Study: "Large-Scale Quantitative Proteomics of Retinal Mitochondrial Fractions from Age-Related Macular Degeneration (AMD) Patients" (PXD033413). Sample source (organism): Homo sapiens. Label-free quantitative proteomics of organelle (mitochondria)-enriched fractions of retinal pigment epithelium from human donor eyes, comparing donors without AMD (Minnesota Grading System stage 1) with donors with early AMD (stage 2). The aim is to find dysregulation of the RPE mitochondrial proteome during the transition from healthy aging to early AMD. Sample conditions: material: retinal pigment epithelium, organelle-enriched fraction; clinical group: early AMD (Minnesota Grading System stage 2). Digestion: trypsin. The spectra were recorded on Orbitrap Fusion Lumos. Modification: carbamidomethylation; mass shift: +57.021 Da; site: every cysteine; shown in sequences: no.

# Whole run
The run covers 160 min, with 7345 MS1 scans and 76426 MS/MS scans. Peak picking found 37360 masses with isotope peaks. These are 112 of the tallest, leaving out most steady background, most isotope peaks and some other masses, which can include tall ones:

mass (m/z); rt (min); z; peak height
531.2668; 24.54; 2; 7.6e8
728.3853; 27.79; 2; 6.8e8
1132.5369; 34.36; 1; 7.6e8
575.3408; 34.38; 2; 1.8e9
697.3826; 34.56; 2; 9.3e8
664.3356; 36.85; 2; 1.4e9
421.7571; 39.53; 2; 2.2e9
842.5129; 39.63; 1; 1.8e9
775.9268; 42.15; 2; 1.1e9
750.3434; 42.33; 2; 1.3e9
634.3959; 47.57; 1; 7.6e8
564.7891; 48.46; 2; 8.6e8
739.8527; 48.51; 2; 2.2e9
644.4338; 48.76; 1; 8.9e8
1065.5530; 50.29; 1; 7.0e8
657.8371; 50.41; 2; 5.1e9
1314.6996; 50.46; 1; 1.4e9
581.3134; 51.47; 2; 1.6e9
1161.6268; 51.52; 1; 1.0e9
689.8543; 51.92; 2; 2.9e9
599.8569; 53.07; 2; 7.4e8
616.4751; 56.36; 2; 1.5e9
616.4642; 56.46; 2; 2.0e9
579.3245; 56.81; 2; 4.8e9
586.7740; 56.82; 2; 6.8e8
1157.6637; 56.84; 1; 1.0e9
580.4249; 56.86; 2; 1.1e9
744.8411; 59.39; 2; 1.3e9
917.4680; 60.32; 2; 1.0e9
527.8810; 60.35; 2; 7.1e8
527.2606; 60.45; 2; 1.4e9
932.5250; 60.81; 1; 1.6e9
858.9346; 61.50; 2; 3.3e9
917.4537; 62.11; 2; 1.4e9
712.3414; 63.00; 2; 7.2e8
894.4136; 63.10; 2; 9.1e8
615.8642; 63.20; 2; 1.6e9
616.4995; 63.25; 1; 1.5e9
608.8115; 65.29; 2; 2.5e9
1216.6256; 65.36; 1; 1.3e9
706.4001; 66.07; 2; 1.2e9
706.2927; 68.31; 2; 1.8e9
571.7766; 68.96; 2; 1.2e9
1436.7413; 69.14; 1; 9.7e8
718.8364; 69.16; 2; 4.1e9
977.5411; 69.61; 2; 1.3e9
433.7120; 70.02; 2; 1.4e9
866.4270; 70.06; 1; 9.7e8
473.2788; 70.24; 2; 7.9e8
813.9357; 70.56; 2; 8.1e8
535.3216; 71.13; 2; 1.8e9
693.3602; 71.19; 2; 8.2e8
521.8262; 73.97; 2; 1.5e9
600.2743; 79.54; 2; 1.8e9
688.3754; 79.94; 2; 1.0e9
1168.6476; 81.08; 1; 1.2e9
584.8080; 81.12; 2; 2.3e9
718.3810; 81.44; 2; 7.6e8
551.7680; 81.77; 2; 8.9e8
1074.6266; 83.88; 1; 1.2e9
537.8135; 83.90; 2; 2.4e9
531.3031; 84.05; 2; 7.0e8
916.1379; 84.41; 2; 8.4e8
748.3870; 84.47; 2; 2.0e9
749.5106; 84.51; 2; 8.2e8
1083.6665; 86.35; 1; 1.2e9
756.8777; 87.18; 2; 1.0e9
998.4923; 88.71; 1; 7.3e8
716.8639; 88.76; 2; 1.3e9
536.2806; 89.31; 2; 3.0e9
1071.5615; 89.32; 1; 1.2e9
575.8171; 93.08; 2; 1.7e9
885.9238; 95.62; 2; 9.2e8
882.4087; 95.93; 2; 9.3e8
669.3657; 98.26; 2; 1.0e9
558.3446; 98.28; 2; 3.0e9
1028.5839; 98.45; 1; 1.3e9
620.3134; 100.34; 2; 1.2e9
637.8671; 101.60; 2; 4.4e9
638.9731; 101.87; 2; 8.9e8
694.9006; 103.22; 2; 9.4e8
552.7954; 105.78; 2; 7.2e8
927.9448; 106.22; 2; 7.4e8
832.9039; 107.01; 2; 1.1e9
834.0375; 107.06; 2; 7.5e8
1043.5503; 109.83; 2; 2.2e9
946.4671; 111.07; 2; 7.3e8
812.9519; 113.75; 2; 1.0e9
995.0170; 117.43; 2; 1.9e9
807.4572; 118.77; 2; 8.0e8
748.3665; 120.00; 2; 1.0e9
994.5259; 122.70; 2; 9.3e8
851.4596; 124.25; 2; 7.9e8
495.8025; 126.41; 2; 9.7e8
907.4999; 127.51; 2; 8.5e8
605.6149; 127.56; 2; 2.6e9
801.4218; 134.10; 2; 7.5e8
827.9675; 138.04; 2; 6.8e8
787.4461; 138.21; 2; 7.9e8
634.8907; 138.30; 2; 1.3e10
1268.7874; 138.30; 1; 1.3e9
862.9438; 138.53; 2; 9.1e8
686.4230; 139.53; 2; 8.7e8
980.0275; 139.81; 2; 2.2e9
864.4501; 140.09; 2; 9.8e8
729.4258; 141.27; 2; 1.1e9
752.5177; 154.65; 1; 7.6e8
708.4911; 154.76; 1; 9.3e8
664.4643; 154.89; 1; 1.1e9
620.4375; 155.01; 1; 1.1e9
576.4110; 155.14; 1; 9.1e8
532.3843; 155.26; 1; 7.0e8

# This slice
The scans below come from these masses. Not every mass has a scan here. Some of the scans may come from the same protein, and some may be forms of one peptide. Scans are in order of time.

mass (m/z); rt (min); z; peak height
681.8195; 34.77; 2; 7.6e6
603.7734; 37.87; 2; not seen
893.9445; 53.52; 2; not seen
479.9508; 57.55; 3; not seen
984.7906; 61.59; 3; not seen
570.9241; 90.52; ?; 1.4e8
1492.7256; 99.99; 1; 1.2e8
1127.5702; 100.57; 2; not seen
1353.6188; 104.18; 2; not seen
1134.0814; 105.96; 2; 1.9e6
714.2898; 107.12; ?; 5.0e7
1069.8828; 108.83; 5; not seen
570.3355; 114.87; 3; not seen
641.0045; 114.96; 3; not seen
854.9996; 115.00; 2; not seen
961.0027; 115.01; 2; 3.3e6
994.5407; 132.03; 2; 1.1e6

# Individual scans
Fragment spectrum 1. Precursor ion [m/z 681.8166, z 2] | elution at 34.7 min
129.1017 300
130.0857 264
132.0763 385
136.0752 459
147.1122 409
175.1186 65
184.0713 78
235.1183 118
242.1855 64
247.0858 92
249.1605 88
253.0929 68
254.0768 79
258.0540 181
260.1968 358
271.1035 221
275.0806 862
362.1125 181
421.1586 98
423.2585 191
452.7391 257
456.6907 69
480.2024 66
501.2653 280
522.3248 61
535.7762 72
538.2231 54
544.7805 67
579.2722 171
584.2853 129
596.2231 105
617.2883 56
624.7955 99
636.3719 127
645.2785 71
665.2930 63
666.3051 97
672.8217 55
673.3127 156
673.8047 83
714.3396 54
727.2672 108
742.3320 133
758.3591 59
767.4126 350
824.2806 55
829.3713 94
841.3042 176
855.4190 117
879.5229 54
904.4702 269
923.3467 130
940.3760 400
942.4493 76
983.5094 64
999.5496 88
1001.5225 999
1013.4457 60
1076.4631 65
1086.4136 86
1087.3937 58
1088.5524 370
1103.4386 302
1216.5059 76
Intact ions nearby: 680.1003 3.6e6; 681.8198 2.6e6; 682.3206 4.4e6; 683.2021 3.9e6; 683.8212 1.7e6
Ion assignments: y1 +K (147.1122); y2 +L (260.1968); y3 +Y (423.2585); y4 +V (522.3248); y5 +N (636.3719); y6 +M (767.4126); y7 +H (904.4702); y7++ (452.7391); y8 +P (1001.5225); y8++ (501.2653); y9 +S (1088.5524); y9++ (544.7805); y10++ +C (624.7955); b2 +NC (275.0806); b3 +S (362.1125); b5 +PH (596.2231); b6 +M (727.2672); b7 +N (841.3042); b7++ (421.1586); b8 +V (940.3760); b9 +Y (1103.4386); y1-H2O (129.1017); y1-NH3 (130.0857); y2-H2O (242.1855); y9-H2O++ (535.7762); b2-NH3 (258.0540); b7-NH3 (824.2806); b8-NH3 (923.3467); b9-NH3 (1086.4136); a2 (247.0858); int PH (235.1183); int PHMN (480.2024); int PHMNV (579.2722); int PHMNVY (742.3320); immonium Y (136.0752)
Suggested sequence: NCSPHMNVYLK (99%)

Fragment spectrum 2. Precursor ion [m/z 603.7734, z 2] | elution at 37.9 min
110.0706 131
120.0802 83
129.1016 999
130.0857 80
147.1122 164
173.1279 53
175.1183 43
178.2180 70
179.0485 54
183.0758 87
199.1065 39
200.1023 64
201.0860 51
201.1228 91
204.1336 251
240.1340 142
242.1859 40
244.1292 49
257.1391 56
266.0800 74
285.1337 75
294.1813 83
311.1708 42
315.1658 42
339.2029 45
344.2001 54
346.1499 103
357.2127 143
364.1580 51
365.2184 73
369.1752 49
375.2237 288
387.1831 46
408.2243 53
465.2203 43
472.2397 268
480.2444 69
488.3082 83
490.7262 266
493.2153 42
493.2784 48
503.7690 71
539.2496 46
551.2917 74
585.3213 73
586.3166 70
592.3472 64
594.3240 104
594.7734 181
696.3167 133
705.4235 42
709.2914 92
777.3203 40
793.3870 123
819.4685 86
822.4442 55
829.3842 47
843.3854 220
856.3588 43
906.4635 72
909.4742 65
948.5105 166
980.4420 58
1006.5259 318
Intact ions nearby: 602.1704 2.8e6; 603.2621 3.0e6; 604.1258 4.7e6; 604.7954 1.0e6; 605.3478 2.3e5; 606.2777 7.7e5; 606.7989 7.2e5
Ion assignments: y1 +K (147.1122); y2 +G (204.1336); y4 +FE (480.2444); y6 +TD (696.3167); y7 +F (843.3854); y8 +H (980.4420); y8++ (490.7262); y9++ +P (539.2496); b3 +EPH (364.1580); y1-H2O (129.1016); y1-NH3 (130.0857); y3-H2O (315.1658); b3-H2O (346.1499); b4-H2O (493.2153); b6-H2O (709.2914); b7-H2O (856.3588); a2 (199.1065); p-H2O++ (594.7734); immonium H (110.0706); immonium F (120.0802)
Suggested sequence: EPHFTDFEGK (99%)
Further peaks fit a co-eluting peptide: EKENLVQAFK/2 at m/z 603.33, with y2 (294.1813); y3 (365.2184); b3 (387.1831); y4 (493.2784); y5 (592.3472); y6 (705.4235); y7 (819.4685); y8 (948.5105)

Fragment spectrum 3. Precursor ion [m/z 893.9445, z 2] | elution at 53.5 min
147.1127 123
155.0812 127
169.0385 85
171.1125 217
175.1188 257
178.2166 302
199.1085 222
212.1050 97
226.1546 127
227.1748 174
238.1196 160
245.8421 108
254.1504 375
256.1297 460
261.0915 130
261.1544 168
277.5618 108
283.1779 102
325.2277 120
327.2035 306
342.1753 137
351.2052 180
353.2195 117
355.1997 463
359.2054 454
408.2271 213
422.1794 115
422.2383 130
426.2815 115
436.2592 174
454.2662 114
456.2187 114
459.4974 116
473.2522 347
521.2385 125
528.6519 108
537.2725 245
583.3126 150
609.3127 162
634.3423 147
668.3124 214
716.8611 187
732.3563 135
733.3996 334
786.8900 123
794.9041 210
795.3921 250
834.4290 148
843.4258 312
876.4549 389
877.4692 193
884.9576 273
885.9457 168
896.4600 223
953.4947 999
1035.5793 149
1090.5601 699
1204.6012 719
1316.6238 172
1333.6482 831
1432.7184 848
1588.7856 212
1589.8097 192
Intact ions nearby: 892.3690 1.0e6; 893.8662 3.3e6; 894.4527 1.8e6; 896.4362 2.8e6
Ion assignments: y1 +R (175.1188); y3 +PS (359.2054); y4 +N (473.2522); y6 +FL (733.3996); y7 +Y (896.4600); y8 +G (953.4947); y9 +H (1090.5601); y10 +N (1204.6012); y11 +E (1333.6482); y12 +V (1432.7184); y12++ (716.8611); y14 +GV (1588.7856); y14++ (794.9041); y15++ +P (843.4258); b2 +TP (199.1085); b3 +G (256.1297); b4 +V (355.1997); b5 +V (454.2662); b6 +E (583.3126); y3-NH3 (342.1753); y4-NH3 (456.2187); y9-NH3++ (537.2725); y11-NH3 (1316.6238); y15-H2O++ (834.4290); b3-H2O (238.1196); b5-H2O (436.2592); a2 (171.1125); a4 (327.2035); p-H2O++ (884.9576); int PG (155.0812); int NP (212.1050); int PGV (254.1504); int PGVV (353.2195)
Suggested sequence: TPGVVENHGYFLNPSR (99%)

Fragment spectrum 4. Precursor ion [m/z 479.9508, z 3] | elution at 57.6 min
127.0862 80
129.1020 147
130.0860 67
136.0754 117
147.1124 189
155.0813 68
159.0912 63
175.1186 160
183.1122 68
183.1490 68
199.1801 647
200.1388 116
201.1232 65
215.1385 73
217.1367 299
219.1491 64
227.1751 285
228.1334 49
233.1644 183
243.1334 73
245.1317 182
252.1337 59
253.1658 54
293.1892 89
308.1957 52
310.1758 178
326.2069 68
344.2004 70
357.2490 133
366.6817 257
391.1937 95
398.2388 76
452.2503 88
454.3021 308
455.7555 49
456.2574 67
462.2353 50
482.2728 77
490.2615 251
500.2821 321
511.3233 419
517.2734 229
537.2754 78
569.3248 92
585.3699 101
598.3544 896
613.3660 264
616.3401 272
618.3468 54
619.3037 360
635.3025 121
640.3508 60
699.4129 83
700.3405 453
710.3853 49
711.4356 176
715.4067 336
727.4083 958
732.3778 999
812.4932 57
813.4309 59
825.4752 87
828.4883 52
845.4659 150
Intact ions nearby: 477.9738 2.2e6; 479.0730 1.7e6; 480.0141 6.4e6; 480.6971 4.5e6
Ion assignments: y1 +K (147.1124); y3 +PL (357.2490); y4 +P (454.3021); y5 +G (511.3233); y6 +S (598.3544); y7 +I (711.4356); y8 +N (825.4752); b4 (500.2821); b5 +L (613.3660); b6 +N (727.4083); y1-H2O (129.1020); y1-NH3 (130.0860); b2-NH3 (253.1658); b2-NH3++ (127.0862); b4-H2O (482.2728); b6-NH3 (710.3853); b8-NH3++ (455.7555); a5 (585.3699); a6 (699.4129); int GPP (252.1337); int PPL (308.1957)
Suggested sequence: LRETLNISGPPLK (99%)

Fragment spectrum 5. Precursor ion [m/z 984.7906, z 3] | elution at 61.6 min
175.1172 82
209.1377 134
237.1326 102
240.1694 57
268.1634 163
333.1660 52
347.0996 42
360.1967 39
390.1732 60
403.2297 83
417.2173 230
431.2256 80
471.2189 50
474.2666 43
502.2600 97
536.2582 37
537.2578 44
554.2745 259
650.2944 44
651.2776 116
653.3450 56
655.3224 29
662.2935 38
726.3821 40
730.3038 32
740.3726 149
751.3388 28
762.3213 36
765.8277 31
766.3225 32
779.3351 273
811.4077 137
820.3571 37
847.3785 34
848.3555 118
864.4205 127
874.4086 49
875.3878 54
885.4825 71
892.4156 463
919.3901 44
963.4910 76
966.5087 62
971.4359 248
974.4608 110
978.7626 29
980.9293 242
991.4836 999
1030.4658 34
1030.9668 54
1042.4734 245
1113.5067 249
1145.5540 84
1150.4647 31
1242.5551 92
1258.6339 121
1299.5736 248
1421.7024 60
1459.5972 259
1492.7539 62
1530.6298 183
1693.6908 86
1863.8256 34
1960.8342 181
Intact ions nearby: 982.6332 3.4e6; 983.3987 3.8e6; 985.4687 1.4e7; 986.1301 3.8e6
Ion assignments: none
Suggested sequence: no peptide assigned
Several fragments fit a peptide of similar m/z: HVNGQDQIVPGLYACGEAACASVHGANR/3 at m/z 984.46, with y1 (175.1172); b2 (237.1326); y3 (360.1967); y4 (417.2173); b5 (536.2582); y6 (653.3450); b14 (1492.7539); y18 (1863.8256)

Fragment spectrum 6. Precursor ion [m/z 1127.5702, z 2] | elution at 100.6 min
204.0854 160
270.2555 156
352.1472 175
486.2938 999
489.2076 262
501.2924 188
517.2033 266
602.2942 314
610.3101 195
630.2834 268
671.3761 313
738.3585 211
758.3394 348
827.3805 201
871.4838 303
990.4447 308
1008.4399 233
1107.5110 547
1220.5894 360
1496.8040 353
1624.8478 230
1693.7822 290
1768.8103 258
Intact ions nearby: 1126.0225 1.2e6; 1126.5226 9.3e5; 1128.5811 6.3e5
Ion assignments: y4 (486.2938); y6 +GQ (671.3761); y8 +SL (871.4838); y13 (1496.8040); y14 +Q (1624.8478); b4 (517.2033); b5 +L (630.2834); b6 +Q (758.3394); b8 +SY (1008.4399); b9 +V (1107.5110); b10 +I (1220.5894); b7-H2O (827.3805); b8-H2O (990.4447); b10-NH3++ (602.2942); a3 (352.1472); a4 (489.2076)
Suggested sequence: YTDHLQSYVIYSLGQPLEK (99%)

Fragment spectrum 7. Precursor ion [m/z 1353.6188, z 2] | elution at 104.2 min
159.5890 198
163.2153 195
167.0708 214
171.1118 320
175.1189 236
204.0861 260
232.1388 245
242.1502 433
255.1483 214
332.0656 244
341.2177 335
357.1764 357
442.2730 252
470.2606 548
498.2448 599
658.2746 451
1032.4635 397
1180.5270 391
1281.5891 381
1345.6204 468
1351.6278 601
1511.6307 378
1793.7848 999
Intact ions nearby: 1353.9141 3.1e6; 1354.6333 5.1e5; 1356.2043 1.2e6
Ion assignments: y1 +R (175.1189); y2 +G (232.1388); y4 +HE (498.2448); y5 +C (658.2746); y8 +NFL (1032.4635); y11 +ATF (1351.6278); y12 +C (1511.6307); y15 +PNA (1793.7848); b2 +GI (171.1118); b3 +A (242.1502); b4 +V (341.2177); b5 +E (470.2606); int EVQ (357.1764)
Suggested sequence: GIAVEVQDTPNACATFNFLCHEGR (99%)

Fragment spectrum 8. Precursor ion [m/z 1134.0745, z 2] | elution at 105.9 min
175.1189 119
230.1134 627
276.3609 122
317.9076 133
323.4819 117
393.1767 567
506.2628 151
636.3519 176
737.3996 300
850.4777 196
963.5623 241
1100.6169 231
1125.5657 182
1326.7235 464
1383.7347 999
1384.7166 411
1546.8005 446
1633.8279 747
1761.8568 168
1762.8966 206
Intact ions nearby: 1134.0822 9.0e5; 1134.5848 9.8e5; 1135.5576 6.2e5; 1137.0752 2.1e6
Ion assignments: y1 +R (175.1189); y5 (636.3519); y6 +T (737.3996); y7 +L (850.4777); y8 +L (963.5623); y9 +H (1100.6169); y11 +PE (1326.7235); y12 +G (1383.7347); y13 +Y (1546.8005); y14 +S (1633.8279); b2 +TQ (230.1134); b3 +Y (393.1767); b4 +L (506.2628); p-NH3++ (1125.5657)
Suggested sequence: TQYLQSYGPEHLLTFSNLR (99%)

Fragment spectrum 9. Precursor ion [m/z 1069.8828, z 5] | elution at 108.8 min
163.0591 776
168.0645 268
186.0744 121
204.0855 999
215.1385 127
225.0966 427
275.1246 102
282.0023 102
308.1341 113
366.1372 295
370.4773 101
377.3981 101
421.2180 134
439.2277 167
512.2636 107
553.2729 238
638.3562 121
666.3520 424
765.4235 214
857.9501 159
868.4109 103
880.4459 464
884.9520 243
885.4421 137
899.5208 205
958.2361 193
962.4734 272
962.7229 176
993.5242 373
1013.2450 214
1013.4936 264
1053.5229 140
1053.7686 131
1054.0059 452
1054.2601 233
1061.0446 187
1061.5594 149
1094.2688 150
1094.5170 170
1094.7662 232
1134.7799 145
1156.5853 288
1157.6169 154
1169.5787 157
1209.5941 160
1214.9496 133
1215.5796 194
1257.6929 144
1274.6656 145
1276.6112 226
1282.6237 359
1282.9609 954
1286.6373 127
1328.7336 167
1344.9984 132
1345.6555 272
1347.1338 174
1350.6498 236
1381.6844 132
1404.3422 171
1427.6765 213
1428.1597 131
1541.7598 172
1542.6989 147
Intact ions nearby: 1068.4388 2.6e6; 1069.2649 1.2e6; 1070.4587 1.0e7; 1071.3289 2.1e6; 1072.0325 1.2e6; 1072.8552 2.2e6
Ion assignments: y11 (1209.5941); b2 +HS (225.0966); b4 +TI (439.2277); b5 +N (553.2729); b6 +I (666.3520); b7 +V (765.4235); b8 +D (880.4459); b9 +I (993.5242); b10 +Y (1156.5853); b3-H2O (308.1341); b4-H2O (421.2180); a6 (638.3562); HexNAc-2H2O oxonium (168.0645); HexNAc-H2O oxonium (186.0744); HexNAc oxonium (204.0855); HexHexNAc oxonium (366.1372); Y3++++ (1053.5229); Y0+++ (1214.9496); Y1+++ (1282.6237); Y3+++ (1404.3422); Y3++++ isotope (1053.7686); Y1+++ isotope (1282.9609)
Suggested sequence: HSTINIVDIYPMMCHILGLKPHPNN(HexNAc2Hex8)GTFGHTK (90%)

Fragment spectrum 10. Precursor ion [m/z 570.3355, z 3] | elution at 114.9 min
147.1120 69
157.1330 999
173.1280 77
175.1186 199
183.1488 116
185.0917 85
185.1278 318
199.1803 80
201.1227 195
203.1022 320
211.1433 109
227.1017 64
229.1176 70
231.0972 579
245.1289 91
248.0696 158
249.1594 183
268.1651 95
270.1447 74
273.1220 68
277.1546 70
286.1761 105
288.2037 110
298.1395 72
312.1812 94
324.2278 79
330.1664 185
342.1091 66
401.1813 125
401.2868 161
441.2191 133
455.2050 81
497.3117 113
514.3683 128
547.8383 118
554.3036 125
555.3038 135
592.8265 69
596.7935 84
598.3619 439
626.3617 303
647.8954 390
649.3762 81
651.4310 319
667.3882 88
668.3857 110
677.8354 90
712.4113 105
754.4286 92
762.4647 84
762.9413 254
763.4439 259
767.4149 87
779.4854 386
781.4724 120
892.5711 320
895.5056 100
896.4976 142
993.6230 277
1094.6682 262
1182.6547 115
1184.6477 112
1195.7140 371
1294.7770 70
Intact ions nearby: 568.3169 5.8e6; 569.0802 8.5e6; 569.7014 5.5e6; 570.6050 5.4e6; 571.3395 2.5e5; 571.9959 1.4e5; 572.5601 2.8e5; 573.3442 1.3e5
Ion assignments: y1 +R (175.1186); y2 +I (288.2037); y3 +L (401.2868); y4 +I (514.3683); y5 +H (651.4310); y6 +Q (779.4854); y7 +L (892.5711); y8 +T (993.6230); y8++ (497.3117); y9 +T (1094.6682); y9++ (547.8383); y10 +T (1195.7140); y10++ (598.3619); y11 +V (1294.7770); y11++ (647.8954); y12++ +E (712.4113); y13++ +T (762.9413); b2 +AI (185.1278); b3 +T (286.1761); y6-NH3 (762.4647); y13-NH3++ (754.4286); b3-H2O (268.1651); a2 (157.1330); int VT-CO (173.1280); int TT-H2O (185.0917); int VT (201.1227); int TT (203.1022); int EV (229.1176); int TE (231.0972); int TEV (330.1664); y13++ isotope (763.4439)
Suggested sequence: AITEVTTTLQHILIR (99%)
Further peaks fit a co-eluting peptide: SCYLSSLDLLLEHR/3 at m/z 569.29, with b2 (248.0696); y3 (441.2191); y4 (554.3036); y5 (667.3882); y10 (1182.6547)

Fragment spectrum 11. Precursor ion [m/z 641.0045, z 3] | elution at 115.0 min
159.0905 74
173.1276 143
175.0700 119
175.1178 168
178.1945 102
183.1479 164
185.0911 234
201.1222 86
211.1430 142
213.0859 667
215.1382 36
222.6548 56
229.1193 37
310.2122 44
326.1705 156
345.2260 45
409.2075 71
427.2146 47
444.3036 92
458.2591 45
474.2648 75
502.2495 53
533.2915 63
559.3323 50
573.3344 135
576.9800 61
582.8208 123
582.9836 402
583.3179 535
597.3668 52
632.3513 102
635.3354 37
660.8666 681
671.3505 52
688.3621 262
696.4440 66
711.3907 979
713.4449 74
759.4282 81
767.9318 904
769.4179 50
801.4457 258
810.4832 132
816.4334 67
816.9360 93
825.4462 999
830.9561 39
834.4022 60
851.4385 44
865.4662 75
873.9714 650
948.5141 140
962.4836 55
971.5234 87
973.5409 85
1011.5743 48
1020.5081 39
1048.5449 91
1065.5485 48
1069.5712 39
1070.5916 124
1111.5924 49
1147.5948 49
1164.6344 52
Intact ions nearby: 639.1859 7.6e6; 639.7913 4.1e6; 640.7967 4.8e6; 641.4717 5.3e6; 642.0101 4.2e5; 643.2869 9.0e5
Ion assignments: y1 +R (175.1178); y3 +LR (444.3036); y3++ (222.6548); y4 +D (559.3323); y5 +E (688.3621); y6 +Y (851.4385); y8 +TI (1065.5485); y8++ (533.2915); y9 +V (1164.6344); y9++ (582.8208); y10++ +V (632.3513); y11++ +G (660.8666); y12++ +T (711.3907); y13++ +L (767.9318); y14++ +D (825.4462); y15++ +P (873.9714); y15+++ (582.9836); b2 +SS (175.0700); b11 (1070.5916); y5-NH3 (671.3505); y6-NH3 (834.4022); y8-NH3 (1048.5449); y9-NH3 (1147.5948); y13-NH3++ (759.4282); y14-H2O++ (816.4334); y14-NH3++ (816.9360); y15-NH3++ (865.4662); p-NH3+++ (635.3354); int VT-CO (173.1276); int SP (185.0911); int VT (201.1222); int PD (213.0859); int LT (215.1382); int DL (229.1193); int PDL (326.1705); int PDLT (427.2146); y15+++ isotope (583.3179)
Suggested sequence: SSPDLTGVVTIYEDLRR (99%)

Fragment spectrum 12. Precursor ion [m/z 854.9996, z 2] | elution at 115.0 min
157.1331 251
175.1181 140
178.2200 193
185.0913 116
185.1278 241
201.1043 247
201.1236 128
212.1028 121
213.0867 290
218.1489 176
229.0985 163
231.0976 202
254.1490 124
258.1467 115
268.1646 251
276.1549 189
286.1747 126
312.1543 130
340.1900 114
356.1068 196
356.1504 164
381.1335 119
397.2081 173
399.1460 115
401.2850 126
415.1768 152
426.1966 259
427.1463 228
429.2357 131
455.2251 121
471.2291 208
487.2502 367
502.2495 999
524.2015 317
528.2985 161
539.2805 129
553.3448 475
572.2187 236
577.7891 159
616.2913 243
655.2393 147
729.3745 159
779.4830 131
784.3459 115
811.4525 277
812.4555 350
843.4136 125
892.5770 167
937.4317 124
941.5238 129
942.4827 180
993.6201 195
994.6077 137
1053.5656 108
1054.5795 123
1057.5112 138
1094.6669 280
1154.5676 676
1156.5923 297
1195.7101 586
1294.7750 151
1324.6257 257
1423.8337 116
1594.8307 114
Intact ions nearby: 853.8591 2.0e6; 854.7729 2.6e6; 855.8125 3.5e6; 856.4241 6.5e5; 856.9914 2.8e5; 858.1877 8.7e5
Same neutral mass as scan 10, at another charge and at about the same time. Shared peaks include scan 10's y1, y3, y6, y7, y8, y9, y10 and y11.
Ion assignments: y1 +R (175.1181); y3 +LI (401.2850); y6 +QHI (779.4830); y7 +L (892.5770); y8 +T (993.6201); y9 +T (1094.6669); y10 +T (1195.7101); y11 +V (1294.7750); y12 +E (1423.8337); b2 +AI (185.1278); b3 +T (286.1747); b3-H2O (268.1646); b4-H2O (397.2081); a2 (157.1331)
Suggested sequence: AITEVTTTLQHILIR (99%)

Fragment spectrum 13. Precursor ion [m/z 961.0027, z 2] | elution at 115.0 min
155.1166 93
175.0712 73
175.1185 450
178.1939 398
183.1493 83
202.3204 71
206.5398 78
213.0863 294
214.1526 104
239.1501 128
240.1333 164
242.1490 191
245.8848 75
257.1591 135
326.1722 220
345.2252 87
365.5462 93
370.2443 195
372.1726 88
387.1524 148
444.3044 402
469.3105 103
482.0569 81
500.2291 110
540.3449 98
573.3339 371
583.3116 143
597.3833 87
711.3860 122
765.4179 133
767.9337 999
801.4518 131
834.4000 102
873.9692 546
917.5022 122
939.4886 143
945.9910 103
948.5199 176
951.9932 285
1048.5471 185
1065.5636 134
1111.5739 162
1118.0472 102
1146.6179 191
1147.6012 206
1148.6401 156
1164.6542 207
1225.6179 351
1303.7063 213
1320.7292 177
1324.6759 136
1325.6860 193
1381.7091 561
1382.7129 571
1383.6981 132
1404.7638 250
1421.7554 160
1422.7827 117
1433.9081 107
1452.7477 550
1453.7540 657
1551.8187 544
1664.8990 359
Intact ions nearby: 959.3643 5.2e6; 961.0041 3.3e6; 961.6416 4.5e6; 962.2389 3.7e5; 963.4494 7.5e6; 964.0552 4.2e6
The same neutral mass as scan 11, at another charge and at about the same time. The peaks in common include that scan's b2, y1, y3, y8, y9, y12++, y13++ and y15++.
Ion assignments: y1 +R (175.1185); y3 +LR (444.3044); y8 (1065.5636); y9 +V (1164.6542); y11 +GV (1320.7292); y12 +T (1421.7554); y12++ (711.3860); y13++ +L (767.9337); y15++ +PD (873.9692); y16++ +S (917.5022); b2 +SS (175.0712); b4 +PD (387.1524); b5 +L (500.2291); y6-NH3 (834.4000); y8-NH3 (1048.5471); y9-H2O (1146.6179); y9-NH3 (1147.6012); y11-NH3 (1303.7063); y12-NH3 (1404.7638); b10-H2O (939.4886); p-H2O++ (951.9932); int PDL (326.1722); int PDLTGV (583.3116)
Suggested sequence: SSPDLTGVVTIYEDLRR (99%)

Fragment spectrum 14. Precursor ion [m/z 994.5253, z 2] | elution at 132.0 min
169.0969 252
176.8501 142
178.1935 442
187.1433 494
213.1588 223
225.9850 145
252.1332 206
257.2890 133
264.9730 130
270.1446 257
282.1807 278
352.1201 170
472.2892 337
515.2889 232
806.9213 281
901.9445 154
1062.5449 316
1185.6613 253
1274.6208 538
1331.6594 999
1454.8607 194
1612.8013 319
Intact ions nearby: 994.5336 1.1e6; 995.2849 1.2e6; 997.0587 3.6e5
Ion assignments: y4 (472.2892); y10 (1062.5449); y12 +PD (1274.6208); y13 +G (1331.6594); y16 +PAL (1612.8013); y16++ (806.9213); b2 +VL (213.1588); int PA (169.0969); int PAL (282.1807)
Suggested sequence: VLYPALGPDGSALFDTVPR (90%)

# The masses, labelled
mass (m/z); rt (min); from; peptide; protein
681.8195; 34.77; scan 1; NCSPHMNVYLK; ENPP4
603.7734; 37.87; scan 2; EPHFTDFEGK; SLC38A3
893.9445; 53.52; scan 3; TPGVVENHGYFLNPSR; UBE4A
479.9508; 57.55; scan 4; LRETLNISGPPLK; LAP3
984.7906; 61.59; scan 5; unlabelled; -
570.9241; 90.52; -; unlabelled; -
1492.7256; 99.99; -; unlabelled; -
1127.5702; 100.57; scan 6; YTDHLQSYVIYSLGQPLEK; EXOC1
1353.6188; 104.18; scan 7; GIAVEVQDTPNACATFNFLCHEGR; NDUFAF3
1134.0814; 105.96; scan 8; TQYLQSYGPEHLLTFSNLR; VPS33B
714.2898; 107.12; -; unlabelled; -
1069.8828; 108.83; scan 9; HSTINIVDIYPMMCHILGLKPHPNN(HexNAc2Hex8)GTFGHTK; ENPP4
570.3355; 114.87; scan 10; AITEVTTTLQHILIR; FARP2
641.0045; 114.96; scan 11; SSPDLTGVVTIYEDLRR; TOM1
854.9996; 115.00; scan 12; AITEVTTTLQHILIR; FARP2
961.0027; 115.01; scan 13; SSPDLTGVVTIYEDLRR; TOM1
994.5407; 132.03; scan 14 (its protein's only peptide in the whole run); VLYPALGPDGSALFDTVPR; PCDHGB7 (rests on one peptide)

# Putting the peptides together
- Scans 1 and 9: 2 peptides of Bis(5'-adenosyl)-triphosphatase ENPP4 (ENPP4, Q9Y6X5). These scans cover residues 286-296 and 362-393 of its 453 residues.